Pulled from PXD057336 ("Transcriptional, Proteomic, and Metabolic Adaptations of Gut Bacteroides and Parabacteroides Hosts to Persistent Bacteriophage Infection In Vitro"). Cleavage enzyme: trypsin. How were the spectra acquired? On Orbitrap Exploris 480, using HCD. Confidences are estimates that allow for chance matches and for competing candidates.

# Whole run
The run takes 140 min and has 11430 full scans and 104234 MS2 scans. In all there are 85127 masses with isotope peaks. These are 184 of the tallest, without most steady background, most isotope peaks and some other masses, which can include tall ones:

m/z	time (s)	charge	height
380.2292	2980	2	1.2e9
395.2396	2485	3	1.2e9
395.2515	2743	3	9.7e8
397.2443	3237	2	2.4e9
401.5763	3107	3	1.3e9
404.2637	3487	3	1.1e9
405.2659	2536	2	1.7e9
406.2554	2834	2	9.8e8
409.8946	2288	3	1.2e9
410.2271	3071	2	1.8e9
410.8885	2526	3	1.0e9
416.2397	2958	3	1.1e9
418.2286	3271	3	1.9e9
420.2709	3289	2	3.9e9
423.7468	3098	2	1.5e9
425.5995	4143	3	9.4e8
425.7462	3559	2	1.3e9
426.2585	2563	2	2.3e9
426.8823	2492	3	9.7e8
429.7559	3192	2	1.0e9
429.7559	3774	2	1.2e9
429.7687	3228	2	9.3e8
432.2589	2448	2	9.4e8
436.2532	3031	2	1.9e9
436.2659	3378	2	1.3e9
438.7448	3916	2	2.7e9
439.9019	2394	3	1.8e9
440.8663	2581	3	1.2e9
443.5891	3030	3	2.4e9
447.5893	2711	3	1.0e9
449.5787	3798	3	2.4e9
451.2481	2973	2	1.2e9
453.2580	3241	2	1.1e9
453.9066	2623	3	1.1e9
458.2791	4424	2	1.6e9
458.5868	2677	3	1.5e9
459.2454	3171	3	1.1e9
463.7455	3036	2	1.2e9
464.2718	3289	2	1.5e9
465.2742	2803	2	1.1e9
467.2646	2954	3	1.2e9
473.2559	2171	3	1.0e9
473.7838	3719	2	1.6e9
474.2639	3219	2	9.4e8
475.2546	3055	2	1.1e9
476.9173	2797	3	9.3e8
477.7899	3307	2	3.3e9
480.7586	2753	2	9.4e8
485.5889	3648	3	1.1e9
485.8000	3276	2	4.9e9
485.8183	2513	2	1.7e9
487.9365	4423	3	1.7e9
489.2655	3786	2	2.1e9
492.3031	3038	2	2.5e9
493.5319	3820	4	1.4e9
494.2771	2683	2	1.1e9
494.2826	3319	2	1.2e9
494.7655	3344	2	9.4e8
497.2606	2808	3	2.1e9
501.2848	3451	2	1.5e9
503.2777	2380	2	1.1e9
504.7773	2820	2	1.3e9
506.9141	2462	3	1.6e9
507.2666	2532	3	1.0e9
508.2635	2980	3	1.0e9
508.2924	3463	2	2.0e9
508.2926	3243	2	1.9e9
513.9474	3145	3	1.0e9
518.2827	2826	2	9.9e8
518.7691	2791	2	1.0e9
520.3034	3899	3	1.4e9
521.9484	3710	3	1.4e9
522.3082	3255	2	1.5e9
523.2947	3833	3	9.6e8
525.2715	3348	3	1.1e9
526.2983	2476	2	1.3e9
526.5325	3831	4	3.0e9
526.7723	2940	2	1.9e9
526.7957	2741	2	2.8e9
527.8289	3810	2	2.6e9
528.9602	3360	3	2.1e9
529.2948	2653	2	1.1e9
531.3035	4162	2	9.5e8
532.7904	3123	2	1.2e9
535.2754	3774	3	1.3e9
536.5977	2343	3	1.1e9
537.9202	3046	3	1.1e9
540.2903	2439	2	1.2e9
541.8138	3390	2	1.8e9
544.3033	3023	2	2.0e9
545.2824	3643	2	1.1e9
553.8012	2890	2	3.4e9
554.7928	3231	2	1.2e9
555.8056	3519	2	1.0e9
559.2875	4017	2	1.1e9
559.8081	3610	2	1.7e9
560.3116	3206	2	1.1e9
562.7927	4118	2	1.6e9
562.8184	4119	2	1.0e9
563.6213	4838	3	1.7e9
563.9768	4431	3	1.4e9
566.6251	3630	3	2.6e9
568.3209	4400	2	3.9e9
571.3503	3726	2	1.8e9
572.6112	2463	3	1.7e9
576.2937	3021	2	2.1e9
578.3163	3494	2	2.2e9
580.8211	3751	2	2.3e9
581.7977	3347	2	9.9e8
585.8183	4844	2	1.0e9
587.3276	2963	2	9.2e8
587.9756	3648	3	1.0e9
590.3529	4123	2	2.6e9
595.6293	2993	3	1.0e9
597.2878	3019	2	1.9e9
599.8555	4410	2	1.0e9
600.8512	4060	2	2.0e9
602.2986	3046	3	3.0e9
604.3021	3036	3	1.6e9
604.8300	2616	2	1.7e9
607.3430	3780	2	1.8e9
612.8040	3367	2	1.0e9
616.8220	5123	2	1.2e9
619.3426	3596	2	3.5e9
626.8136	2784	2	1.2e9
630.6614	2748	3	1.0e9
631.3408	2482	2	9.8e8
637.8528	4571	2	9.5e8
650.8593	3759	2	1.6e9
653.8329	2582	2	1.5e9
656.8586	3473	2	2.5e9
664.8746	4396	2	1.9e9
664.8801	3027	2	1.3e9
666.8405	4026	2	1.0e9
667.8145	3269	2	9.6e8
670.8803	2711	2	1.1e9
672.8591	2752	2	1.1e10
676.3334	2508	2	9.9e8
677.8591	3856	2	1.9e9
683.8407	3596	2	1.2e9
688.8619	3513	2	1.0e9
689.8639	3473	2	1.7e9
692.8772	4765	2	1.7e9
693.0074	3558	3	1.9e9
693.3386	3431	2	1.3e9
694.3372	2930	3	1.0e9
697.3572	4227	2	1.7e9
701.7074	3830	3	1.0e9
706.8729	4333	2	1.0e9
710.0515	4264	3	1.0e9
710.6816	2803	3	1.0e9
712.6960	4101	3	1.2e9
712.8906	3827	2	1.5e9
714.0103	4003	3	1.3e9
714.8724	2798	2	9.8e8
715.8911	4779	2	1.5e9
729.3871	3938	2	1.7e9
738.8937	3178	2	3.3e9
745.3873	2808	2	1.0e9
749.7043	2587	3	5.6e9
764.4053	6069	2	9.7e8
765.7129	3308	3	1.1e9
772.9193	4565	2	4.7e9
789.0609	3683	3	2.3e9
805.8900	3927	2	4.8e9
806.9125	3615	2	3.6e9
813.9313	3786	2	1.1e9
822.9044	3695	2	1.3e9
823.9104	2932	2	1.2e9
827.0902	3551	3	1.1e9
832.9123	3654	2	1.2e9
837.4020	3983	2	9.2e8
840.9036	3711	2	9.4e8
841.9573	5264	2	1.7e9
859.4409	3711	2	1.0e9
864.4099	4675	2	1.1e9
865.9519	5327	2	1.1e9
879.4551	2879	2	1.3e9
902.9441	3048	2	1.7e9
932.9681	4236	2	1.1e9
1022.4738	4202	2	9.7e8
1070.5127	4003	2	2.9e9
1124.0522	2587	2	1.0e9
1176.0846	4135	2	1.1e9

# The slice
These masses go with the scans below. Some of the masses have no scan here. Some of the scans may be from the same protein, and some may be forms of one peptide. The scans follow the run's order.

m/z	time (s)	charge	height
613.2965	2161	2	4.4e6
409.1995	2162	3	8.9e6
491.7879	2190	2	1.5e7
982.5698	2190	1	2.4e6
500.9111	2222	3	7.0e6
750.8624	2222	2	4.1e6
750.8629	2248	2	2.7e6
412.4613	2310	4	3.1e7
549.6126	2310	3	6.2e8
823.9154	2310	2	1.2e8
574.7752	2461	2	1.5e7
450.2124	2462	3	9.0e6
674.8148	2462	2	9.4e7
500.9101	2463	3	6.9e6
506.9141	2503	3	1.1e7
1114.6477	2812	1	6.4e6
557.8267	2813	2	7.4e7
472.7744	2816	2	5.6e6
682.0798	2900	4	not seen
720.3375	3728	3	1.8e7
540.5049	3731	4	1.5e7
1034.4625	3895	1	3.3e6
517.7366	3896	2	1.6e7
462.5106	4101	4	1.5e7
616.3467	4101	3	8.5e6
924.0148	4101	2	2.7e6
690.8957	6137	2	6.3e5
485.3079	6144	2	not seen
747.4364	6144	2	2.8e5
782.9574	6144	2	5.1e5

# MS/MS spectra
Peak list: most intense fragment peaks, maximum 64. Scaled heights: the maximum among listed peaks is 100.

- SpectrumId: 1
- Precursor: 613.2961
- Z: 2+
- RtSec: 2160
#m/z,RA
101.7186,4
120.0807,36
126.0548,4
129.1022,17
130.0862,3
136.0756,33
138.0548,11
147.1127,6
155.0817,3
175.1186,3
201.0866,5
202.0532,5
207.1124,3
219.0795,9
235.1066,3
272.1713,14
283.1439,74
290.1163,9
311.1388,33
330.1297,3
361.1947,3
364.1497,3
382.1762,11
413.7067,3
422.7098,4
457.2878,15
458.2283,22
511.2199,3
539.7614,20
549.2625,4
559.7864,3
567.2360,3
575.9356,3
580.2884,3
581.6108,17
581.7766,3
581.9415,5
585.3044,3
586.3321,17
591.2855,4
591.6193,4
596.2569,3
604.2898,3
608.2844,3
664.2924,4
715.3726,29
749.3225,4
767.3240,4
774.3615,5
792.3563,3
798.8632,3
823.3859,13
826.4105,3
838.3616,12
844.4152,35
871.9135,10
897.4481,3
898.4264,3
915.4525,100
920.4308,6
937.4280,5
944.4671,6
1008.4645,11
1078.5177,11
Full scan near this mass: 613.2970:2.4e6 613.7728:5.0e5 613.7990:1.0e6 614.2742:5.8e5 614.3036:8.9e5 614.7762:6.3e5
What each peak is: y8 = 915.4525; a2 = 283.1439; imm F = 120.0807; y7 = 844.4152; b2 = 311.1388; imm Y = 136.0756; y6 = 715.3726; y8++ = 458.2283; y9++ = 539.7614; y5 = 586.3321; y4 = 457.2878; y2 = 272.1713; y9 = 1078.5177; b3 = 382.1762; int. AE = 201.0866; y7++ = 422.7098; p-H2O++ = 604.2898; int. YA = 235.1066; y1 = 175.1186; y8-H2O = 897.4481; b4 = 511.2199; y7-H2O++ = 413.7067; y7-H2O = 826.4105; int. YAE = 364.1497; int. AEE = 330.1297; int. YA-CO = 207.1124; y8-NH3 = 898.4264
Top hit: FYAEEEGKPR
Certainty: near certain
Also possible: nothing close
From: Phosphoglycerate kinase (pgk, A0A412Y6J1, Bacteroides intestinalis)
Likely also present: AM[Oxidation]AVASEQEM[Oxidation]K (2+), giving y1 = 147.1127; b2 = 219.0795; b3 = 290.1163; y6 = 767.3240; y7 = 838.3616; y8 = 937.4280; y9 = 1008.4645

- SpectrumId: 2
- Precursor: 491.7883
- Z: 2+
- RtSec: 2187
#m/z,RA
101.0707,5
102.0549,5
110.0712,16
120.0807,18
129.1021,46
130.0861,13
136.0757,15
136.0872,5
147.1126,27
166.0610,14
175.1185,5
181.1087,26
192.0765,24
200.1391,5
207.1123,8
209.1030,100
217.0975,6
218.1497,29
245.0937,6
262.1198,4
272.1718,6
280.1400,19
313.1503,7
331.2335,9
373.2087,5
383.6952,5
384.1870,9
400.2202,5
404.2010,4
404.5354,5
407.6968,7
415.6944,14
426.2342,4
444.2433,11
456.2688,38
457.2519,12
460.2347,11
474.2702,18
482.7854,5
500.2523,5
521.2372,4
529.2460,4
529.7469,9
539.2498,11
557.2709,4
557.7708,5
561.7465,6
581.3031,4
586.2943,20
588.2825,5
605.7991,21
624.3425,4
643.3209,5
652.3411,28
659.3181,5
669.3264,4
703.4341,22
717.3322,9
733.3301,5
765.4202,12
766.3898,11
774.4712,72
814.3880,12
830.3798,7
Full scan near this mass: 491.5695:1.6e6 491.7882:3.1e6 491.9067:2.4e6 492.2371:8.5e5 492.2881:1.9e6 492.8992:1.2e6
What each peak is: b2 = 209.1030; y8 = 774.4712; y1-H2O = 129.1021; y9++ = 456.2688; y2 = 218.1497; b7 = 652.3411; y1 = 147.1126; a2 = 181.1087; y7 = 703.4341; b3 = 280.1400; imm H = 110.0712; y1-NH3 = 130.0861; b8 = 765.4202; y3 = 331.2335; y2-H2O = 200.1391; p-H2O++ = 482.7854; int. STAL = 373.2087; a7 = 624.3425
Top hit: AHASTALIAK
Certainty: near certain
Also possible: nothing close
From: Phosphoglycerate kinase (pgk, A0A412Y6J1, Bacteroides intestinalis)
Likely also present: KMPSQAPM[Oxidation]EGQPR (3+), giving y1 = 175.1185; y2 = 272.1718; y4 = 457.2519; y5 = 586.2943; b6 = 643.3209; y6 = 733.3301; y7 = 830.3798

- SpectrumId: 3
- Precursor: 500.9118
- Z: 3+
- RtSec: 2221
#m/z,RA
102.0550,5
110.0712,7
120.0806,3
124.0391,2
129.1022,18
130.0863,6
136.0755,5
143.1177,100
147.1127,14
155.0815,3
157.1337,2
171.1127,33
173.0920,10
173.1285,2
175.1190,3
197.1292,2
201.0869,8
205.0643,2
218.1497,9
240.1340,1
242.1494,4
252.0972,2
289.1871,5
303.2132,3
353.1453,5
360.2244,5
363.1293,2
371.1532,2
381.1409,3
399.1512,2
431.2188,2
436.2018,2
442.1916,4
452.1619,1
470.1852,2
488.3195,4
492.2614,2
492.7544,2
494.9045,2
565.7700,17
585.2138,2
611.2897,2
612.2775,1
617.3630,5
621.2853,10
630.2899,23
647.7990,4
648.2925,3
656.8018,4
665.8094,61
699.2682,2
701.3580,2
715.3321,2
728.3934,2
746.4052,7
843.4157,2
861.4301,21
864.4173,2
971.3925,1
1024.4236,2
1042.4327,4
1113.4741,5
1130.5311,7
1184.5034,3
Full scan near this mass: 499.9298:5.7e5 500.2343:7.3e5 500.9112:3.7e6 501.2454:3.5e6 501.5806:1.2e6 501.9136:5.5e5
What each peak is: a2 = 143.1177; y13++ = 665.8094; b2 = 171.1127; y12++ = 630.2899; y8 = 861.4301; y1-H2O = 129.1022; y11++ = 565.7700; y1 = 147.1127; int. AT = 173.0920; y12-H2O++ = 621.2853; y2 = 218.1497; int. AE = 201.0869; y11 = 1130.5311; y7 = 746.4052; y1-NH3 = 130.0863; y4 = 360.2244; y6 = 617.3630; imm E = 102.0550; y3 = 289.1871; y13-H2O++ = 656.8018; y5 = 488.3195; b3 = 242.1494; int. AT-H2O = 155.0815; p-H2O+++ = 494.9045; y8-H2O = 843.4157; int. ED[Dehydrated]AT = 399.1512; y8++ = 431.2188; y7-H2O = 728.3934
Top hit: GLAED[Dehydrated]ATDEEKAAAK
Certainty: toss-up
Also possible: GLAEDAT[Dehydrated]DEEKAAAK (long shot)
Same sequence; the site is what is uncertain.
From: Phosphoglycerate kinase (pgk, A0A412Y6J1, Bacteroides intestinalis)

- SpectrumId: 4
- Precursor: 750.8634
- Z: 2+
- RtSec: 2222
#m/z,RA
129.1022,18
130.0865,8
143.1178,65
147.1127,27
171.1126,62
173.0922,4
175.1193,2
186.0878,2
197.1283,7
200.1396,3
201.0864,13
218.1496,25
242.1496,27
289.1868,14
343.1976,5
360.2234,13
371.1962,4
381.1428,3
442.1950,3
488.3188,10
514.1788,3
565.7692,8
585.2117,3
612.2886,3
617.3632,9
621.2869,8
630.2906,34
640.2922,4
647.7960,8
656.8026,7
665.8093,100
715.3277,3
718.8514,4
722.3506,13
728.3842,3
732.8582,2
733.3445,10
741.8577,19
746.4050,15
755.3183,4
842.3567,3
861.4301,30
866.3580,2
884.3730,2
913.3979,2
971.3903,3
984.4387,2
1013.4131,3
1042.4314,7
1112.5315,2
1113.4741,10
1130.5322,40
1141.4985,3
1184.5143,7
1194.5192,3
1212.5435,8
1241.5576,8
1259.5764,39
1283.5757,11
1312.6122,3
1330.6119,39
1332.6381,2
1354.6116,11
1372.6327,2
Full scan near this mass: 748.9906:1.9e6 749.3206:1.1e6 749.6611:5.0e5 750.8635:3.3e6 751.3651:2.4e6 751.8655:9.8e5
What each peak is: y13++ = 665.8093; a2 = 143.1178; b2 = 171.1126; y11 = 1130.5322; y12 = 1259.5764; y13 = 1330.6119; y12++ = 630.2906; y8 = 861.4301; b3 = 242.1496; y1 = 147.1127; y2 = 218.1496; p-H2O++ = 741.8577; y1-H2O = 129.1022; y7 = 746.4050; y3 = 289.1868; y4 = 360.2234; y14++ = 722.3506; int. AE = 201.0864; b13 = 1283.5757; b14 = 1354.6116; y5 = 488.3188; y6 = 617.3632; y12-H2O = 1241.5576; y11++ = 565.7692; y1-NH3 = 130.0865; b12 = 1212.5435; y12-H2O++ = 621.2869; y13-H2O++ = 656.8026; y4-NH3 = 343.1976; b8 = 755.3183; b4 = 371.1962; int. AT = 173.0922; b7 = 640.2922; b12-H2O = 1194.5192; y2-H2O = 200.1396; b10 = 1013.4131; y13-H2O = 1312.6122; b11 = 1141.4985; b9-H2O = 866.3580
Top hit: GLAED[Dehydrated]ATDEEKAAAK
Certainty: toss-up
Also possible: GLAEDAT[Dehydrated]DEEKAAAK (long shot)
Same sequence; the site is what is uncertain.
From: Phosphoglycerate kinase (pgk, A0A412Y6J1, Bacteroides intestinalis)

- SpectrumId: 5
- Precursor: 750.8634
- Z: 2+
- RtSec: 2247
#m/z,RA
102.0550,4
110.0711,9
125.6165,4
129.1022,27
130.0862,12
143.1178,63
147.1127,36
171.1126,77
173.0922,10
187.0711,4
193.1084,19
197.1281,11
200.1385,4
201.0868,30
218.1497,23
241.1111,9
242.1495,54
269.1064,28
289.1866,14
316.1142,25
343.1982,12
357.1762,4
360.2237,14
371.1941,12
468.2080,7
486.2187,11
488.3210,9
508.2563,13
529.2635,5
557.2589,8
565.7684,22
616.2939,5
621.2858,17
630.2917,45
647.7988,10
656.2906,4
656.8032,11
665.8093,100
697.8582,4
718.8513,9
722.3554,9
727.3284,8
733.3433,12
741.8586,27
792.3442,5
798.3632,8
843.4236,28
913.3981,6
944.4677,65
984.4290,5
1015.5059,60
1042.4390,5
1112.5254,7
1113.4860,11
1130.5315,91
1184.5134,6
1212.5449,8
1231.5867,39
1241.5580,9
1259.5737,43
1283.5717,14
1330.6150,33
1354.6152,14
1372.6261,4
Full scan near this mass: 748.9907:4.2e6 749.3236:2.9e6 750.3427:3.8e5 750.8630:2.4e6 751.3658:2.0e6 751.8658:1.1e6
What each peak is: y13++ = 665.8093; y11 = 1130.5315; b2 = 171.1126; y9 = 944.4677; a2 = 143.1178; y10 = 1015.5059; b3 = 242.1495; y12++ = 630.2917; y12 = 1259.5737; y1 = 147.1127; y13 = 1330.6150; int. AE = 201.0868; y8 = 843.4236; p-H2O++ = 741.8586; y1-H2O = 129.1022; int. AED = 316.1142; y2 = 218.1497; y11++ = 565.7684; y12-H2O++ = 621.2858; y3 = 289.1866; b13 = 1283.5717; b14 = 1354.6152; y4 = 360.2237; y10++ = 508.2563; y1-NH3 = 130.0862; y4-NH3 = 343.1982; b4 = 371.1941; b5 = 486.2187; y13-H2O++ = 656.8032; int. AT = 173.0922; y5 = 488.3210; y14++ = 722.3554; y12-H2O = 1241.5580; b6 = 557.2589; b12 = 1212.5449; b5-H2O = 468.2080; y11-H2O = 1112.5254; a6 = 529.2635; int. DA = 187.0711; imm E = 102.0550; y2-H2O = 200.1385
Top hit: GLAEDATD[Dehydrated]EEKAAAK
Certainty: toss-up
Also possible: GLAEDATDE[Dehydrated]EKAAAK (long shot); GLAEDATDEE[Dehydrated]KAAAK (long shot)
Same sequence; the site is what is uncertain.
From: Phosphoglycerate kinase (pgk, A0A412Y6J1, Bacteroides intestinalis)

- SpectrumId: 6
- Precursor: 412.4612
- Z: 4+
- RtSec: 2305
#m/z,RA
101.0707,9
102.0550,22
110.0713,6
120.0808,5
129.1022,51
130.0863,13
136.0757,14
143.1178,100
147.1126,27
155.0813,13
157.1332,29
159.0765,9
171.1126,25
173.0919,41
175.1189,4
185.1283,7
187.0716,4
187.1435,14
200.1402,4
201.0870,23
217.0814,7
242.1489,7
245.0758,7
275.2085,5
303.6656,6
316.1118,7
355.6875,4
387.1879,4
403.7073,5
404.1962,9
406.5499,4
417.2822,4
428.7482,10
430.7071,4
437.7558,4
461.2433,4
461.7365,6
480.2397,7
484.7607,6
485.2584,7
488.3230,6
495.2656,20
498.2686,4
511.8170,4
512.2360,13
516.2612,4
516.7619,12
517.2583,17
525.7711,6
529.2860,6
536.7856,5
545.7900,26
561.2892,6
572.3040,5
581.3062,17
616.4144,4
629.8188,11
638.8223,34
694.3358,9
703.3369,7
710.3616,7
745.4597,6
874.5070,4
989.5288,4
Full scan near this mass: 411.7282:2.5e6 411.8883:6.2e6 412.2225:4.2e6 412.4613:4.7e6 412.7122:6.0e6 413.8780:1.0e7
What each peak is: a2 = 143.1178; y1-H2O = 129.1022; int. AT = 173.0919; y12++ = 638.8223; int. LA-CO = 157.1332; y1 = 147.1126; y10++ = 545.7900; b2 = 171.1126; int. AE = 201.0870; imm E = 102.0550; y9++ = 495.2656; y11++ = 581.3062; y1-NH3 = 130.0863; int. AT-H2O = 155.0813; y12-H2O++ = 629.8188; y8-H2O++ = 428.7482; y13-H2O++ = 694.3358; int. DA-CO = 159.0765; int. TD = 217.0814; int. LA = 185.1283; int. AED = 316.1118; b3 = 242.1489; int. ED = 245.0758; y13++ = 703.3369; y5 = 488.3230; y7 = 745.4597; y11-H2O++ = 572.3040; y2 = 275.2085; y10-H2O++ = 536.7856; y6 = 616.4144; y8++ = 437.7558; int. KA = 200.1402; y9 = 989.5288; y8 = 874.5070; y4 = 417.2822; int. DA = 187.0716; int. EEK = 387.1879
Top hit: GLAEDATDEEKAAAKK
Certainty: near certain
Also possible: nothing close
From: Phosphoglycerate kinase (pgk, A0A412Y6J1, Bacteroides intestinalis)

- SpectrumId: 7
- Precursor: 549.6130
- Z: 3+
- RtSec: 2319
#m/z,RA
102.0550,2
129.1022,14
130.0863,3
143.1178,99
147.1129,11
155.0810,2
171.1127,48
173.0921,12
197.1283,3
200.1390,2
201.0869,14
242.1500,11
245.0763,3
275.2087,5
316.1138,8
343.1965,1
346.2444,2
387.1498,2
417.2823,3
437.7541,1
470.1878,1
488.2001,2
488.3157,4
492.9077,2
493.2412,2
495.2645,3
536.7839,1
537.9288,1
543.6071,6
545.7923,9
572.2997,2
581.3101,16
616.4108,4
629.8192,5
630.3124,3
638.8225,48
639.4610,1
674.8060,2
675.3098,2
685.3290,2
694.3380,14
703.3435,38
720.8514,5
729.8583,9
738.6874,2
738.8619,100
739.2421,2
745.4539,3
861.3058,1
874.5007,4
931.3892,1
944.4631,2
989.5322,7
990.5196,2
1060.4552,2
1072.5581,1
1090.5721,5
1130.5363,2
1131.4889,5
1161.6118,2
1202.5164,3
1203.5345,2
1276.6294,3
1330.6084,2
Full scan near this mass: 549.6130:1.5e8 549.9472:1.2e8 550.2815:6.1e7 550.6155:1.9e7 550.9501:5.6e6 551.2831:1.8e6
Same neutral mass as scan 6, at another charge and at about the same time. Shared peaks include scan 6's y8, y8++, y9, y9++, y10++, y11++, y12++ and y13++.
What each peak is: y14++ = 738.8619; a2 = 143.1178; y12++ = 638.8225; b2 = 171.1127; y13++ = 703.3435; y11++ = 581.3101; y1-H2O = 129.1022; y13-H2O++ = 694.3380; int. AE = 201.0869; int. AT = 173.0921; y1 = 147.1129; b3 = 242.1500; y14-H2O++ = 729.8583; y10++ = 545.7923; int. AED = 316.1138; y9 = 989.5322; p-H2O+++ = 543.6071; y10 = 1090.5721; y12-H2O++ = 629.8192; y2 = 275.2087; y5 = 488.3157; y8 = 874.5007; y6 = 616.4108; y9++ = 495.2645; y12-NH3++ = 630.3124; y1-NH3 = 130.0863; y12 = 1276.6294; y4 = 417.2823; int. ED = 245.0763; y7 = 745.4539; int. AEDA = 387.1498; imm E = 102.0550; y14+++ iso1 = 493.2412; int. AT-H2O = 155.0810; y14+++ = 492.9077; y3 = 346.2444; int. KA = 200.1390; y11 = 1161.6118; y11-H2O++ = 572.2997; y8++ = 437.7541; y10-H2O++ = 536.7839; y10-H2O = 1072.5581
Top hit: GLAEDATDEEKAAAKK
Certainty: near certain
Also possible: nothing close
From: Phosphoglycerate kinase (pgk, A0A412Y6J1, Bacteroides intestinalis)

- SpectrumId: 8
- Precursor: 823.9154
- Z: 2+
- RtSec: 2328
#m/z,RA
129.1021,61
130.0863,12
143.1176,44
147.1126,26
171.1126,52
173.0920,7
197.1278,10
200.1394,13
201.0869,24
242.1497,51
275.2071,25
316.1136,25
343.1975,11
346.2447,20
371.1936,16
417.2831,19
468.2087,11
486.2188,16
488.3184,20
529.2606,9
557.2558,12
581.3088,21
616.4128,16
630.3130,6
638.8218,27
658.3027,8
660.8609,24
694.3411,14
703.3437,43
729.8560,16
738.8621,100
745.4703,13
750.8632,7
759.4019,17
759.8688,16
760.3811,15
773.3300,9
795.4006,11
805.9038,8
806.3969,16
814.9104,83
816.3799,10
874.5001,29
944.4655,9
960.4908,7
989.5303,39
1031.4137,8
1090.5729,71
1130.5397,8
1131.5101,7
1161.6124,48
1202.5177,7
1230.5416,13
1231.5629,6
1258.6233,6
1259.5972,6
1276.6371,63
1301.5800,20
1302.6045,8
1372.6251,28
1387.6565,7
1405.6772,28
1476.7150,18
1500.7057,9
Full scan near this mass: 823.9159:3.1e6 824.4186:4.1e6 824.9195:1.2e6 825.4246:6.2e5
Same neutral mass as scan 6, in a different charge state and at about the same time. The peaks in common include scan 6's y4, y5, y6, y8, y9, y11++, y12++ and y13++.
What each peak is: y14++ = 738.8621; p-H2O++ = 814.9104; y10 = 1090.5729; y12 = 1276.6371; y1-H2O = 129.1021; b2 = 171.1126; b3 = 242.1497; y11 = 1161.6124; a2 = 143.1176; y13++ = 703.3437; y9 = 989.5303; y8 = 874.5001; y13 = 1405.6772; b14 = 1372.6251; y12++ = 638.8218; y1 = 147.1126; y2 = 275.2071; int. AED = 316.1136; int. AE = 201.0869; y11++ = 581.3088; y5 = 488.3184; y3 = 346.2447; b13 = 1301.5800; y4 = 417.2831; y14 = 1476.7150; y14-H2O++ = 729.8560; y6 = 616.4128; b5 = 486.2188; b4 = 371.1936; y13-H2O++ = 694.3411; b12 = 1230.5416; int. KA = 200.1394; y1-NH3 = 130.0863; b6 = 557.2558; a4 = 343.1975; y15++ = 795.4006; b5-H2O = 468.2087; b8 = 773.3300; b15 = 1500.7057; a6 = 529.2606; b10 = 1031.4137; b7 = 658.3027; int. AT = 173.0920; b15++ = 750.8632; y13-H2O = 1387.6565; y12-NH3++ = 630.3130; y12-H2O = 1258.6233
Top hit: GLAEDATDEEKAAAKK
Certainty: near certain
Also possible: nothing close
From: Phosphoglycerate kinase (pgk, A0A412Y6J1, Bacteroides intestinalis)

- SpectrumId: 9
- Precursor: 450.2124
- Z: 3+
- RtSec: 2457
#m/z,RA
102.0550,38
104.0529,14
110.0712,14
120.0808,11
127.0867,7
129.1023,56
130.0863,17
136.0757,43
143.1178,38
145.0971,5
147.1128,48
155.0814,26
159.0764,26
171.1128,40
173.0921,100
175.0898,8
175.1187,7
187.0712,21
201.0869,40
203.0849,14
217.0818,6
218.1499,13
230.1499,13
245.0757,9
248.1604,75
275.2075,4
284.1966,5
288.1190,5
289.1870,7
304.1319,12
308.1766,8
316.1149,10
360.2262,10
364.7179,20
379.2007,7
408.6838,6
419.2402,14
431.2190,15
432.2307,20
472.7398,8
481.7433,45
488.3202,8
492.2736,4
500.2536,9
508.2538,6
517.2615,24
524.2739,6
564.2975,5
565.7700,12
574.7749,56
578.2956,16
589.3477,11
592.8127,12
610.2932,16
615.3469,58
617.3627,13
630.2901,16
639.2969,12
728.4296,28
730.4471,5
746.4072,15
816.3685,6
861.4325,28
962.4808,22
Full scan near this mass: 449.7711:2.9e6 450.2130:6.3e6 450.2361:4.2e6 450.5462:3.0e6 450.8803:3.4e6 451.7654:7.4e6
What each peak is: a2 = 173.0921; y11++ = 574.7749; y1-H2O = 129.1023; y1 = 147.1128; y9++ = 481.7433; b2 = 201.0869; imm E = 102.0550; y8 = 861.4325; int. DA-CO = 159.0764; y10++ = 517.2615; y9 = 962.4808; int. DA = 187.0712; y1-NH3 = 130.0863; y12-H2O++ = 630.2901; y8++ = 431.2190; y7 = 746.4072; y2 = 218.1499; y6 = 617.3627; y12++ = 639.2969; y11-H2O++ = 565.7700; y4 = 360.2262; b3 = 316.1149; int. ED = 245.0757; y9-H2O++ = 472.7398; y5 = 488.3202; y3 = 289.1870; int. TD = 217.0818; y10-H2O++ = 508.2538; a3 = 288.1190; y3++ = 145.0971
Top hit: AEDATDEEKAAAK
Certainty: near certain
Also possible: nothing close
From: Phosphoglycerate kinase (pgk, A0A412Y6J1, Bacteroides intestinalis)

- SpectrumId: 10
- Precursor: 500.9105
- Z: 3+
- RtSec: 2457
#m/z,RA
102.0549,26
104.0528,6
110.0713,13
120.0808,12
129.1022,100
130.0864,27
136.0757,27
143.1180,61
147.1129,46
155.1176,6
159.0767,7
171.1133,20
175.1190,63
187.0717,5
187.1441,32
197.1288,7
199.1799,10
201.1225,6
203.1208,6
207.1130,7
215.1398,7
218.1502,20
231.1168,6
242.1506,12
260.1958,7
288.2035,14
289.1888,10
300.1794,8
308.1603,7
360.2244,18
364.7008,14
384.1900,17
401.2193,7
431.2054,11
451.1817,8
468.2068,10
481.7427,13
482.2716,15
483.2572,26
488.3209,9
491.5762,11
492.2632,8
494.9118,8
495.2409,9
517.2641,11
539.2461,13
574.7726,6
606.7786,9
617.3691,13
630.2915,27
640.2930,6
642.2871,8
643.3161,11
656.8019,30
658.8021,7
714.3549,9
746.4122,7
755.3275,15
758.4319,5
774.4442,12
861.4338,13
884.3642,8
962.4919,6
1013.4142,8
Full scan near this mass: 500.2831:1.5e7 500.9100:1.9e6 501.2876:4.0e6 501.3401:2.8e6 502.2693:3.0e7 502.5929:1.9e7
Against scan 6, this peptide measures about 146.11 Da lighter. Shared peaks include that scan's b2, b3 and y1. Moved by the same mass, divided by the ion's charge: that scan's y13++ to 630.2915 (y12++ here).
What each peak is: y1-H2O = 129.1022; a2 = 143.1180; y1 = 147.1129; y13-H2O++ = 656.8019; y1-NH3 = 130.0864; y12++ = 630.2915; imm E = 102.0549; b2 = 171.1133; y2 = 218.1502; y4 = 360.2244; b8 = 755.3275; y7-H2O++ = 364.7008; y8 = 861.4338; y9++ = 481.7427; b6 = 539.2461; y6 = 617.3691; b3 = 242.1506; y10++ = 517.2641; b5 = 468.2068; y3 = 289.1888; y5 = 488.3209; p-NH3+++ = 495.2409; b12++ = 606.7786; y6-H2O++ = 300.1794; b9 = 884.3642; b10 = 1013.4142; b13++ = 642.2871; p-H2O+++ = 494.9118; y7 = 746.4122; int. DA-CO = 159.0767; y11++ = 574.7726; y9 = 962.4919; y2-NH3 = 201.1225; b7 = 640.2930; int. DA = 187.0717
Top hit: GLAE[Dehydrated]DATDEEKAAAK
Certainty: likely
Also possible: GLAED[Dehydrated]ATDEEKAAAK (long shot)
Same sequence; the site is what is uncertain.
From: Phosphoglycerate kinase (pgk, A0A412Y6J1, Bacteroides intestinalis)

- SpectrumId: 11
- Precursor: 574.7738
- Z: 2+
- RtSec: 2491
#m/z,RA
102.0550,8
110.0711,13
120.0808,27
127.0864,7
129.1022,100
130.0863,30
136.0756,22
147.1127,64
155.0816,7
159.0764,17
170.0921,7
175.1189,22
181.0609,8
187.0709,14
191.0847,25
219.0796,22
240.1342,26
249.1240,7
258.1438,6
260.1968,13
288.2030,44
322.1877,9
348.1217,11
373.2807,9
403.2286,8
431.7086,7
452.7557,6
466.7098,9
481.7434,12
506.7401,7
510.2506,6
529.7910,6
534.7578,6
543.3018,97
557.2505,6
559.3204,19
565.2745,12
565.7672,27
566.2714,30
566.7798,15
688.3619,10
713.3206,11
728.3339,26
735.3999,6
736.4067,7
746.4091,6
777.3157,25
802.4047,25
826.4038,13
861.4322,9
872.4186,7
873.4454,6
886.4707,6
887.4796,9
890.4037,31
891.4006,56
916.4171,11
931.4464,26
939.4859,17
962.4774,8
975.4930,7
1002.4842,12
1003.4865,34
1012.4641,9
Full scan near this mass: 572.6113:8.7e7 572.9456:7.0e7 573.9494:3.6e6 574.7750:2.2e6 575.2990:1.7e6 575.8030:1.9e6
What each peak is: y6 = 891.4006; p-H2O++ iso1 = 566.2714; imm F = 120.0808; p-H2O++ = 565.7672; y5 = 728.3339; b2-H2O = 240.1342; y1 = 175.1189; imm Y = 136.0756; y4 = 565.2745; y2 = 322.1877; a1 = 102.0550; y7++ = 510.2506; b2 = 258.1438
Top hit: EKYYNEFR
Certainty: very likely
Also possible: nothing close

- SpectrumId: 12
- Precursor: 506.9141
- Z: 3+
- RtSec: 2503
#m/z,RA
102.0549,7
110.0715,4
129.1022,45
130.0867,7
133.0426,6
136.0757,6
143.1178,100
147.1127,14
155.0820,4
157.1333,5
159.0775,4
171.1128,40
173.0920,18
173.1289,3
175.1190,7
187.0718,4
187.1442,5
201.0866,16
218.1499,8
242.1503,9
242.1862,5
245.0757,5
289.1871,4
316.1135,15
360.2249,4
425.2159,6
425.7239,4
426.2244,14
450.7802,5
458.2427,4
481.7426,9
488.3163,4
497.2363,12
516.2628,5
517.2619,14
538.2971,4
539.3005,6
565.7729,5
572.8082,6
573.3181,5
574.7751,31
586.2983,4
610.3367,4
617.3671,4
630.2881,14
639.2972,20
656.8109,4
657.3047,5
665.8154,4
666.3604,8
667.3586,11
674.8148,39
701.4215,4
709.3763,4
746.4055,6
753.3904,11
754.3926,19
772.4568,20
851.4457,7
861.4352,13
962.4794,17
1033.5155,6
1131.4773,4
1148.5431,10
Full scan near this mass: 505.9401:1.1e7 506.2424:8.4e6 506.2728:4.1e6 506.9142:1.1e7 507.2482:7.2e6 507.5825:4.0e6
Relative to scan 6, this peptide measures about 128.10 Da lighter. Shared peaks include that scan's b2, b3 and y1. Shifted by that mass: that scan's y4 to 289.1871 (y3 here), y5 to 360.2249 (y4 here), y6 to 488.3163 (y5 here), y7 to 617.3671 (y6 here), y8 to 746.4055 (y7 here).
What each peak is: a2 = 143.1178; y1-H2O = 129.1022; b2 = 171.1128; y13++ = 674.8148; y11++ = 574.7751; y12++ = 639.2972; int. AT = 173.0920; y9 = 962.4794; int. AE = 201.0866; int. AED = 316.1135; y1 = 147.1127; y10++ = 517.2619; y12-H2O++ = 630.2881; y8 = 861.4352; y11 = 1148.5431; b3 = 242.1503; y9++ = 481.7426; y2 = 218.1499; y1-NH3 = 130.0867; imm E = 102.0549; y7 = 746.4055; y10 = 1033.5155; y11-H2O++ = 565.7729; int. ED = 245.0757; int. DA-CO = 159.0775; y4 = 360.2249; y6 = 617.3671; y13-H2O++ = 665.8154; int. AT-H2O = 155.0820; y3 = 289.1871; y5 = 488.3163; int. DA = 187.0718
Top hit: GLAEDATDEEKAAAK
Certainty: near certain
Also possible: nothing close
From: Phosphoglycerate kinase (pgk, A0A412Y6J1, Bacteroides intestinalis)
Likely also present: C[Carbamidomethyl]PSGALSYR (2+), giving y1 = 175.1190; y3 = 425.2159; y4 = 538.2971; y6 = 666.3604; y7 = 753.3904

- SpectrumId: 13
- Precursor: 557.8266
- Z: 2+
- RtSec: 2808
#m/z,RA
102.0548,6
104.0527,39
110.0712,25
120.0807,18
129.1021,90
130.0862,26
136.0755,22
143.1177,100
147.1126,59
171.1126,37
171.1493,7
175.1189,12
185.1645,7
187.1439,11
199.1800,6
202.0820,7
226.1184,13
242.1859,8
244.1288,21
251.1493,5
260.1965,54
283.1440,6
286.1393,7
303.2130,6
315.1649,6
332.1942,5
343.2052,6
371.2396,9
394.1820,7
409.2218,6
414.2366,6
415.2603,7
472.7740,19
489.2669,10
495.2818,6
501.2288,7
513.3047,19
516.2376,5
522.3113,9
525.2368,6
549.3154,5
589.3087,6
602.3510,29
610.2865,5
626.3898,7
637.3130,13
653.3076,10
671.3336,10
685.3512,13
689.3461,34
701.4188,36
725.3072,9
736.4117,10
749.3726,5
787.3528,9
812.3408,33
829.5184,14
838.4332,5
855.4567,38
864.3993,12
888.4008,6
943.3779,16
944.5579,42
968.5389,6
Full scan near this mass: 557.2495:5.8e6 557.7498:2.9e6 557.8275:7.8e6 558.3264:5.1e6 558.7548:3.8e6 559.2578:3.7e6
What each peak is: a2 = 143.1177; y1-H2O = 129.1021; y1 = 147.1126; y2 = 260.1965; b8 = 855.4567; b2 = 171.1126; y6 = 701.4188; y5 = 602.3510; y1-NH3 = 130.0862; int. DK = 244.1288; y8++ = 472.7740; b5 = 513.3047; y7 = 829.5184; y4 = 489.2669; y9++ = 522.3113; y2-H2O = 242.1859; y7++ = 415.2603; b6 = 626.3898; b3 = 286.1393; b4 = 414.2366; b9 = 968.5389; b8-NH3 = 838.4332; p-NH3++ = 549.3154
Top hit: AVDKVLNDIK
Certainty: near certain
Also possible: nothing close
From: Phosphoglycerate kinase (pgk, A0A412Y6J1, Bacteroides intestinalis)
Likely also present: GLMSDDYNAK (2+), giving y3 = 332.1942; y5 = 610.2865; y6 = 725.3072; y7 = 812.3408; y8 = 943.3779

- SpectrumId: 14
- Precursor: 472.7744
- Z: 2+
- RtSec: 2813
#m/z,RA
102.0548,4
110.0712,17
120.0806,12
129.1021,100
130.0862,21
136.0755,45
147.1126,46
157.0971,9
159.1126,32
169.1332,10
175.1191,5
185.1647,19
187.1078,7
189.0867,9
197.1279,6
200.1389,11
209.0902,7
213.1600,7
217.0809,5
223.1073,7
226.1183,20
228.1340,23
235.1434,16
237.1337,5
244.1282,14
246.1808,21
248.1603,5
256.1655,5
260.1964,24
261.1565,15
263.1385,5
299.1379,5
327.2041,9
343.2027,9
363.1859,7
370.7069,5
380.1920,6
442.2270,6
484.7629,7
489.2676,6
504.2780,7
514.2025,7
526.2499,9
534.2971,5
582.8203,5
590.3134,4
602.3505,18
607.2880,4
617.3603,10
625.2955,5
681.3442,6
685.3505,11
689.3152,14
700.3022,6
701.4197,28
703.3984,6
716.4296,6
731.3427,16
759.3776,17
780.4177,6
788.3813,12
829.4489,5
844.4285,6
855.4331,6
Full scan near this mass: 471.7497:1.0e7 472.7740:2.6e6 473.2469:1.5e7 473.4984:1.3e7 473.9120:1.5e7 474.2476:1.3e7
Against scan 13, the neutral mass is about 170.10 Da lighter. The peaks in common include that scan's y1, y2, y4, y5 and y6. Moved by the same mass: scan 13's b4 to 244.1282 (b2 here), b8 to 685.3505 (b6 here).
What each peak is: y1-H2O = 129.1021; y1 = 147.1126; y6 = 701.4197; y2 = 260.1964; y1-NH3 = 130.0862; b2-H2O = 226.1183; y5 = 602.3505; b2 = 244.1282; b6 = 685.3505; int. VLN = 327.2041; y4 = 489.2676; int. VLND = 442.2270; b7-H2O = 780.4177
Top hit: DKVLNDIK
Certainty: near certain
Also possible: nothing close
From: Phosphoglycerate kinase (pgk, A0A412Y6J1, Bacteroides intestinalis)

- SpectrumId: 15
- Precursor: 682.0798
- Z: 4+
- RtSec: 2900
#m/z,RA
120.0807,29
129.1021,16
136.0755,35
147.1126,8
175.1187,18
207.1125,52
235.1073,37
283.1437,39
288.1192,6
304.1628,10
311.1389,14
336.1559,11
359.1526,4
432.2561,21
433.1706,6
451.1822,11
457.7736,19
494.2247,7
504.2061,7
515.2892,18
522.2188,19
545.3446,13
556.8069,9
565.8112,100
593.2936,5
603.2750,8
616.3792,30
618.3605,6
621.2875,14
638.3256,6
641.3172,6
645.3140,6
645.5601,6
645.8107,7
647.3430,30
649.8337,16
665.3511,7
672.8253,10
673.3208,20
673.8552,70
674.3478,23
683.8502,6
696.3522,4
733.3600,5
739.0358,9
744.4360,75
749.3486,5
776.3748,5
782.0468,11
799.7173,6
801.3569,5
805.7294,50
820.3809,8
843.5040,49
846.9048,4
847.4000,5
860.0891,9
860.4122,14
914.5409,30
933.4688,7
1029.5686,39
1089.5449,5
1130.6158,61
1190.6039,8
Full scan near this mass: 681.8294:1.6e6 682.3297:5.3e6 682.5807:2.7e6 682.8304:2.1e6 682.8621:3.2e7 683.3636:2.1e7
What each peak is: y23+++ = 805.7294; a2 = 283.1437; imm Y = 136.0755; imm F = 120.0807; y1-H2O = 129.1021; b24+++ = 860.4122; b2 = 311.1389; y22+++ = 782.0468; y24+++ = 860.0891; y21+++ = 739.0358; y1 = 147.1126; y24++++ iso2 = 645.8107; y24++++ iso1 = 645.5601; y24++++ = 645.3140; b15++ iso1 = 847.4000; b15++ = 846.9048
Top hit: FYAEEEGKPRGLAEDATDEEKAAAK
Certainty: very likely
Also possible: nothing close
From: Phosphoglycerate kinase (pgk, A0A412Y6J1, Bacteroides intestinalis)
Likely also present: AYTDAVQAIKER (2+), giving y1 = 175.1187; b2 = 235.1073; y2 = 304.1628; b3 = 336.1559; y3 = 432.2561; b4 = 451.1822; b5 = 522.2188; y4 = 545.3446; y5 = 616.3792; b6 = 621.2875; y6 = 744.4360; b7 = 749.3486; y7 = 843.5040; y8 = 914.5409; b9 = 933.4688; y9 = 1029.5686; y10 = 1130.6158; b11 = 1190.6039

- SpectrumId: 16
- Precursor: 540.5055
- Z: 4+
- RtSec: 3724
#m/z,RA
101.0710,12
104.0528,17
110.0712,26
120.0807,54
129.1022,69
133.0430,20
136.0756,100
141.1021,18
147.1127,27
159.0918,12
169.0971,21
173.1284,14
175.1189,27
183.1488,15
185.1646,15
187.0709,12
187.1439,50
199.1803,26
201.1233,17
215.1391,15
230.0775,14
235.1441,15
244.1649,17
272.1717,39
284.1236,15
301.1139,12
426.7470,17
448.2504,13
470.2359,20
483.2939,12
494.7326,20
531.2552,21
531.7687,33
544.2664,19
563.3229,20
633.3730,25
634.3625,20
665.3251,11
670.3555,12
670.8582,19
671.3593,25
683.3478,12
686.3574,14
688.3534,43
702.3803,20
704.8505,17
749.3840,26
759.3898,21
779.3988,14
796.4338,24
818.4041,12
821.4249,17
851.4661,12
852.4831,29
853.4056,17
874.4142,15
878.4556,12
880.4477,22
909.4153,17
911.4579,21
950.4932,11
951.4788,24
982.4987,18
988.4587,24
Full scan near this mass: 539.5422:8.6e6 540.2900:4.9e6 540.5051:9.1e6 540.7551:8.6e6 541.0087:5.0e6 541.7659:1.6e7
What each peak is: imm Y = 136.0756; imm F = 120.0807; y6 = 688.3534; y1 = 175.1189; b7 = 749.3840; imm H = 110.0712; y9 = 988.4587; y7 = 759.3898; imm C(cam) = 133.0430; b6 = 634.3625; y9++ = 494.7326; b5 = 563.3229; y10++ = 544.2664; b8 = 909.4153; y8 = 874.4142; int. NDA = 301.1139
Top hit: KLASYADC[Carbamidomethyl]YVNDAFGTAHR
Certainty: near certain
Also possible: nothing close
From: Phosphoglycerate kinase (pgk, A0A412Y6J1, Bacteroides intestinalis)

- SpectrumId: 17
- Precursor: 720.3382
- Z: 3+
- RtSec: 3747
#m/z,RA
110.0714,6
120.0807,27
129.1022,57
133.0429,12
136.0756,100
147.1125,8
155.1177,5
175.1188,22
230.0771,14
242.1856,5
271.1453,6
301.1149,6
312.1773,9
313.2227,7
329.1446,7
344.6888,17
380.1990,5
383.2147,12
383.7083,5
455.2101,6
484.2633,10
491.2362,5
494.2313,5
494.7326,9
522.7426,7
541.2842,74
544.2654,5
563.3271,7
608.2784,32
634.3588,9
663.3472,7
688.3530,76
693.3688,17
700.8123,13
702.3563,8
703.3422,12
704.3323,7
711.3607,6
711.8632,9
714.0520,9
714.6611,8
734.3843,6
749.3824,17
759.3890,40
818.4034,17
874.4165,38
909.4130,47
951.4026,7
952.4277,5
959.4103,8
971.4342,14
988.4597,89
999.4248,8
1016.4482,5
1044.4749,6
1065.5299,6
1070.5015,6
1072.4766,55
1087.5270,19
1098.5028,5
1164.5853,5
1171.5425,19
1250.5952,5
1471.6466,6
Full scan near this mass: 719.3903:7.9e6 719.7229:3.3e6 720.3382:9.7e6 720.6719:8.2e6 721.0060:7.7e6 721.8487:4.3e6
The same neutral mass as scan 16, in a different charge state and at about the same time. Recurring here: scan 16's b8, y1, y6, y7, y8, y9, y9++ and y10++.
What each peak is: imm Y = 136.0756; y9 = 988.4597; y6 = 688.3530; y5 = 541.2842; b9 = 1072.4766; b8 = 909.4130; y7 = 759.3890; y8 = 874.4165; imm F = 120.0807; y1 = 175.1188; y10 = 1087.5270; b10 = 1171.5425; b7 = 749.3824; int. ND = 230.0771; y9-NH3 = 971.4342; b12++ = 700.8123; y3 = 383.2147; imm C(cam) = 133.0429; y4 = 484.2633; y9++ = 494.7326; b6 = 634.3588; y2 = 312.1773; y17++ = 959.4103; p-NH3+++ = 714.6611; b3 = 313.2227; int. VND = 329.1446; b13 = 1471.6466; int. NDA = 301.1149; y5++ = 271.1453; imm H = 110.0714; a9 = 1044.4749; b8++ = 455.2101; y10-NH3 = 1070.5015; y10++ = 544.2654; y7++ = 380.1990; b2 = 242.1856; y11 = 1250.5952
Top hit: KLASYADC[Carbamidomethyl]YVNDAFGTAHR
Certainty: near certain
Also possible: nothing close
From: Phosphoglycerate kinase (pgk, A0A412Y6J1, Bacteroides intestinalis)

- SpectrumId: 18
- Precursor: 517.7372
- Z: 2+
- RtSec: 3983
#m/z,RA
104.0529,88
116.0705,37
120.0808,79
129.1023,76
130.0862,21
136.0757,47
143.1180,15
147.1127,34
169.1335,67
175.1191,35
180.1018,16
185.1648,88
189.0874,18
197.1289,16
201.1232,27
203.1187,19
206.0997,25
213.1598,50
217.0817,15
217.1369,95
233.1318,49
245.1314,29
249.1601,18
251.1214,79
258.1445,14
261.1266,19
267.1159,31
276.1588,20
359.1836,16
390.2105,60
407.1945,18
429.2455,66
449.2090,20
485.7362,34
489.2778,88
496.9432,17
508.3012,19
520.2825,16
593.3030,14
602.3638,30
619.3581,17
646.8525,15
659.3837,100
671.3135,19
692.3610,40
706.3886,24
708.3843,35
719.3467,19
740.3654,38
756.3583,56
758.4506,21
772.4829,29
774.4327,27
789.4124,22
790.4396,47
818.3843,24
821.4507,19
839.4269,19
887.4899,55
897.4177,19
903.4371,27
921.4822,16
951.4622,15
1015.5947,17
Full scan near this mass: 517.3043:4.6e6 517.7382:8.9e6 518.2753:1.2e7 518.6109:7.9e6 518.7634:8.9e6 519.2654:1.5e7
What each peak is: imm M = 104.0529; imm F = 120.0808; y1-H2O = 129.1023; imm Y = 136.0757; y6 = 740.3654; y1 = 147.1127; p-CH4SO++ = 485.7362; a2 = 267.1159; y1-NH3 = 130.0862; y2 = 276.1588; y3 = 407.1945; y4 = 520.2825; y2-H2O = 258.1445
Top hit: M[Oxidation]FGYLMEK
Certainty: very likely
Also possible: nothing close
From: Phosphoglycerate kinase (pgk, A0A412Y6J1, Bacteroides intestinalis)
Likely also present: M[Oxidation]INYKDLGLVNTR (3+), giving y1 = 175.1191; b2 = 261.1266; y3 = 390.2105; y4 = 489.2778; y5 = 602.3638; y6 = 659.3837; y8 = 887.4899; b8 = 951.4622; y9 = 1015.5947

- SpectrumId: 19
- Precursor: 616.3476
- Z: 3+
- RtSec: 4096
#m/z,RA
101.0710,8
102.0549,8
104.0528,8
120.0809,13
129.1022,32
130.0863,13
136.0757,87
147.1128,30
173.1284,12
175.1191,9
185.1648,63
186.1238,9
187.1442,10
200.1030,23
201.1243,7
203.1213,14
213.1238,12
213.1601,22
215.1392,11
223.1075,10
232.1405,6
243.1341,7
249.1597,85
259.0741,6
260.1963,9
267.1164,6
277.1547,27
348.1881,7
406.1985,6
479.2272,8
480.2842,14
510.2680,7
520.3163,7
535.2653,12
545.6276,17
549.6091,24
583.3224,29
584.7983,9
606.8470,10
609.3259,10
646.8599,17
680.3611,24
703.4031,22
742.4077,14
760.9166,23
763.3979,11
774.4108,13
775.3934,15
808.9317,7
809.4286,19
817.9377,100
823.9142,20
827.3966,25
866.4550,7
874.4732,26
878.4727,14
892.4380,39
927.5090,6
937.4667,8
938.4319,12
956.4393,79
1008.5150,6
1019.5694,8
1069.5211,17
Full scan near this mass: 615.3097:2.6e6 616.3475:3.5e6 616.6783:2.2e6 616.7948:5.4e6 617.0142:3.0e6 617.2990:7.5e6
What each peak is: y15++ = 817.9377; a2 = 185.1648; y1-H2O = 129.1022; y1 = 147.1128; y16+++ = 583.3224; y16++ = 874.4732; y14++ = 760.9166; y13++ = 703.4031; b2 = 213.1601; y15-NH3++ = 809.4286; y15+++ = 545.6276; y12++ = 646.8599; y1-NH3 = 130.0863; imm F = 120.0809; y5 = 479.2272; imm M = 104.0528; y15-H2O++ = 808.9317; y4 = 348.1881; y10 = 1008.5150
Top hit: VLNDIKRPFTAIMGGSK
Certainty: near certain
Also possible: nothing close
From: Phosphoglycerate kinase (pgk, A0A412Y6J1, Bacteroides intestinalis)
Likely also present: YLEM[Oxidation]AEGYIK (2+), giving y2 = 260.1963; b2 = 277.1547; b3 = 406.1985; y4 = 480.2842; y5 = 609.3259; y6 = 680.3611; y7 = 827.3966; y8 = 956.4393; y9 = 1069.5211

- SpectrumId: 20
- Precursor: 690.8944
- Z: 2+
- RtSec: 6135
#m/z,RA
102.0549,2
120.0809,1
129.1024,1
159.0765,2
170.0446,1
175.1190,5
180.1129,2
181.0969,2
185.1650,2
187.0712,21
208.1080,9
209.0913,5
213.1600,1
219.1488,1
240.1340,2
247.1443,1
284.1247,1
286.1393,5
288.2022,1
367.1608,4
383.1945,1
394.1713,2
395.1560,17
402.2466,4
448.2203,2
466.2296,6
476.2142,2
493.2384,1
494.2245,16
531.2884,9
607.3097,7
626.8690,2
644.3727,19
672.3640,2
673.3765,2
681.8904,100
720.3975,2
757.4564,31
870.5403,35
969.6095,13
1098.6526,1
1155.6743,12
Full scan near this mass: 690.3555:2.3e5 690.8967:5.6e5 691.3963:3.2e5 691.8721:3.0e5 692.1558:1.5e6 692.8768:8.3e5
What each peak is: p-H2O++ = 681.8904; y7 = 870.5403; y6 = 757.4564; int. GE = 187.0712; y5 = 644.3727; b4-NH3 = 395.1560; b5-NH3 = 494.2245; y8 = 969.6095; y10 = 1155.6743; y4 = 531.2884; b2-H2O = 208.1080; b6-NH3 = 607.3097; b2-NH3 = 209.0913; int. GEV = 286.1393; y1 = 175.1190; y3 = 402.2466; int. GE-CO = 159.0765; imm E = 102.0549; y11++ = 626.8690; b4-H2O = 394.1713; b7-NH3 = 720.3975; int. VL-CO = 185.1650; int. VL = 213.1600; y2 = 288.2022; b5-H2O = 493.2384; int. PGEV = 383.1945; int. PGE = 284.1247; y9 = 1098.6526
Top hit: QPGEVLLLENLR
Certainty: near certain
Also possible: nothing close
From: Phosphoglycerate kinase (pgk, A0A412Y6J1, Bacteroides intestinalis)

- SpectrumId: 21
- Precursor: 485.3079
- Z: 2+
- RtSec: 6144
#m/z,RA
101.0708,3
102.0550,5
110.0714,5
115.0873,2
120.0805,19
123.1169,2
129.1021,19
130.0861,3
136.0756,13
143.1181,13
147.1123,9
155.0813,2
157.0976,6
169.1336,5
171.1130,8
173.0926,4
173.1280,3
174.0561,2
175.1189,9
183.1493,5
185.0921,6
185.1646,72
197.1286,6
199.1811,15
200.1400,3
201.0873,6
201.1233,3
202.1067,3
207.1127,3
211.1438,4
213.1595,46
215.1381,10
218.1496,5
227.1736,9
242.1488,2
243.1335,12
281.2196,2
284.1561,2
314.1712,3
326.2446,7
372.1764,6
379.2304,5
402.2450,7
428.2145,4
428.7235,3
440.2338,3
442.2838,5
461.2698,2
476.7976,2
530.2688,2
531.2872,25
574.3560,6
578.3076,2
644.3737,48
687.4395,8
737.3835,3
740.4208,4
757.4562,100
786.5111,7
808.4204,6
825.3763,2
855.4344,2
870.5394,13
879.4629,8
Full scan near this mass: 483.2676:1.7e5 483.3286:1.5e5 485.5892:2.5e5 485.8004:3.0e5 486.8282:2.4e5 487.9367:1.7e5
Relative to scan 20, the neutral mass is about 411.17 Da lighter. Shared peaks include that scan's y1, y3, y4, y5, y6 and y7.
What each peak is: y6 = 757.4562; a2 = 185.1646; y5 = 644.3737; b2 = 213.1595; y4 = 531.2872; int. LL-CO = 199.1811; y7 = 870.5394; int. LE = 243.1335; int. LE-CO = 215.1381; y1 = 175.1189; int. LL = 227.1736; b3 = 326.2446; y3 = 402.2450; y6++ = 379.2304; imm E = 102.0550; p-NH3++ = 476.7976
Top hit: VLLLENLR
Certainty: near certain
Also possible: nothing close
From: Phosphoglycerate kinase (pgk, A0A412Y6J1, Bacteroides intestinalis)

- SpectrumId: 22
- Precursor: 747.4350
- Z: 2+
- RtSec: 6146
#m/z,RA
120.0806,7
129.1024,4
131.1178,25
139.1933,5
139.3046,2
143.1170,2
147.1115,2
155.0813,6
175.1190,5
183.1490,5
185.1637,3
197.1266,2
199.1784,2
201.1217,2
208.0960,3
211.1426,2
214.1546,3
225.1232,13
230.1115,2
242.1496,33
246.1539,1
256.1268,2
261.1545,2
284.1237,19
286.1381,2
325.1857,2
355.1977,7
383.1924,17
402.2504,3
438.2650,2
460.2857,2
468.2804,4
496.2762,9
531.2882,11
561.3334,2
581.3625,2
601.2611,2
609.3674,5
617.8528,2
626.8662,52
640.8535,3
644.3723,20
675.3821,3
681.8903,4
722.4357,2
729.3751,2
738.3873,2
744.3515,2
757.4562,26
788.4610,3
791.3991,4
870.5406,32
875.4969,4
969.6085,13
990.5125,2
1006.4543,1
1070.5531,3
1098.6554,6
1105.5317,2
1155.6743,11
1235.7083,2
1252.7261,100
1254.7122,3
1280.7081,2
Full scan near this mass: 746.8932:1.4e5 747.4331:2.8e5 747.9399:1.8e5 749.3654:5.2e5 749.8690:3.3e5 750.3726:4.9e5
Compared with scan 20, this peptide measures about 113.08 Da heavier. Recurring here: that scan's y4, y5, y6, y7, y8, y9, y10 and y11++.
What each peak is: y11 = 1252.7261; y11++ = 626.8662; b2 = 242.1496; y7 = 870.5406; y6 = 757.4562; y5 = 644.3723; int. PGE = 284.1237; int. PGEV = 383.1924; y8 = 969.6085; b2-NH3 = 225.1232; y10 = 1155.6743; y4 = 531.2882; int. PGEVL = 496.2762; int. PG = 155.0813; y9 = 1098.6554; y1 = 175.1190; y12-H2O++ = 681.8903; y3 = 402.2504; a2 = 214.1546; int. GEV = 286.1381; y11-NH3 = 1235.7083
Top hit: LQPGEVLLLENLR
Certainty: near certain
Also possible: nothing close
From: Phosphoglycerate kinase (pgk, A0A412Y6J1, Bacteroides intestinalis)

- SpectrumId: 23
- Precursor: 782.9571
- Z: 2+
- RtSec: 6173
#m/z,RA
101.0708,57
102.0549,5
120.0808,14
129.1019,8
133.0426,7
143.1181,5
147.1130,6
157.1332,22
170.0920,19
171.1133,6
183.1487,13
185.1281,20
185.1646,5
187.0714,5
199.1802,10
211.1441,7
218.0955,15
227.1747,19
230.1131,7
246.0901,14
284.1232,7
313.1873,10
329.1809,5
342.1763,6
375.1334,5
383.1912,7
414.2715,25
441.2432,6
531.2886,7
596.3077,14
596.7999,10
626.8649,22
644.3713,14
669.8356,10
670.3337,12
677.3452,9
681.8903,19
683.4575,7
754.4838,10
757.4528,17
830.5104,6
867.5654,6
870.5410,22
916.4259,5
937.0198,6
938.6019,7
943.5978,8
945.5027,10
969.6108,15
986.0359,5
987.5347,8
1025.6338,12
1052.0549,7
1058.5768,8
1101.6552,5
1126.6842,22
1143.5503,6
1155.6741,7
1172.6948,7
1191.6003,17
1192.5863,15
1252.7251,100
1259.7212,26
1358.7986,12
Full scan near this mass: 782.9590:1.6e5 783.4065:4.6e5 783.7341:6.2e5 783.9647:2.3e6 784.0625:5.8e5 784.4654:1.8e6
Against scan 22, this peptide measures about 71.04 Da heavier. The two peak together, so the shorter may have broken off the longer in the ion source. The peaks in common include that scan's y4, y5, y6, y7, y8, y10, y11 and y11++. Shifted by that mass: that scan's b2 to 313.1873 (b3 here).
What each peak is: y11 = 1252.7251; imm Q = 101.0708; y7 = 870.5410; y11++ = 626.8649; a2 = 157.1332; b2 = 185.1281; y12-H2O++ = 681.8903; y6 = 757.4528; y8 = 969.6108; y5 = 644.3713; b6 = 596.3077; b3 = 313.1873; y10 = 1155.6741; int. PGE = 284.1232; y4 = 531.2886; int. PGEV = 383.1912; imm E = 102.0549
Top hit: ALQPGEVLLLENLR
Certainty: near certain
Also possible: nothing close
From: Phosphoglycerate kinase (pgk, A0A412Y6J1, Bacteroides intestinalis)

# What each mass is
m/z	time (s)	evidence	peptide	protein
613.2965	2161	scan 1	FYAEEEGKPR	pgk
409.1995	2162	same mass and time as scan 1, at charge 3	FYAEEEGKPR	pgk
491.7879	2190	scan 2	AHASTALIAK	pgk
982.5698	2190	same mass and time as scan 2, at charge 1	AHASTALIAK	pgk
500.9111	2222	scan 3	GLAED[Dehydrated]ATDEEKAAAK (site uncertain)	pgk
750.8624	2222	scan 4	GLAED[Dehydrated]ATDEEKAAAK (site uncertain)	pgk
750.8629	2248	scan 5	GLAEDATD[Dehydrated]EEKAAAK (site uncertain)	pgk
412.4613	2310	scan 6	GLAEDATDEEKAAAKK	pgk
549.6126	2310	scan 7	GLAEDATDEEKAAAKK	pgk
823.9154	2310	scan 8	GLAEDATDEEKAAAKK	pgk
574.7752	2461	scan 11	EKYYNEFR	-
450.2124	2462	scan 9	AEDATDEEKAAAK	pgk
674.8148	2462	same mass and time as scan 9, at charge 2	AEDATDEEKAAAK	pgk
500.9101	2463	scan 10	GLAE[Dehydrated]DATDEEKAAAK (site uncertain)	pgk
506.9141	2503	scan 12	GLAEDATDEEKAAAK	pgk
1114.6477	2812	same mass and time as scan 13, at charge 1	AVDKVLNDIK	pgk
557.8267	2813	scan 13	AVDKVLNDIK	pgk
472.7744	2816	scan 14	DKVLNDIK	pgk
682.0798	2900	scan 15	FYAEEEGKPRGLAEDATDEEKAAAK	pgk
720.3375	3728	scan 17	KLASYADC[Carbamidomethyl]YVNDAFGTAHR	pgk
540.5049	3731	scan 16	KLASYADC[Carbamidomethyl]YVNDAFGTAHR	pgk
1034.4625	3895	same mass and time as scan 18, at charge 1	M[Oxidation]FGYLMEK	pgk
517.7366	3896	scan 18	M[Oxidation]FGYLMEK	pgk
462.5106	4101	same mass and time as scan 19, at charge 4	VLNDIKRPFTAIMGGSK	pgk
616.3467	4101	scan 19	VLNDIKRPFTAIMGGSK	pgk
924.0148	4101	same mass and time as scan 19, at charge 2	VLNDIKRPFTAIMGGSK	pgk
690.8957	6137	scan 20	QPGEVLLLENLR	pgk
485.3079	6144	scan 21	VLLLENLR	pgk
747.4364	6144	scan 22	LQPGEVLLLENLR	pgk
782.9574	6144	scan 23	ALQPGEVLLLENLR	pgk

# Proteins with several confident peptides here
- Scans 1, 2, 3, 4, 5, 6, 7, 8, 9, 10, 12, 13, 14, 15, 16, 17, 18, 19, 20, 21, 22 and 23: 15 peptides of Phosphoglycerate kinase (pgk, A0A412Y6J1, Bacteroides intestinalis). These scans cover residues 103-142, 154-182, 190-197 and 201-221 of its 419 residues.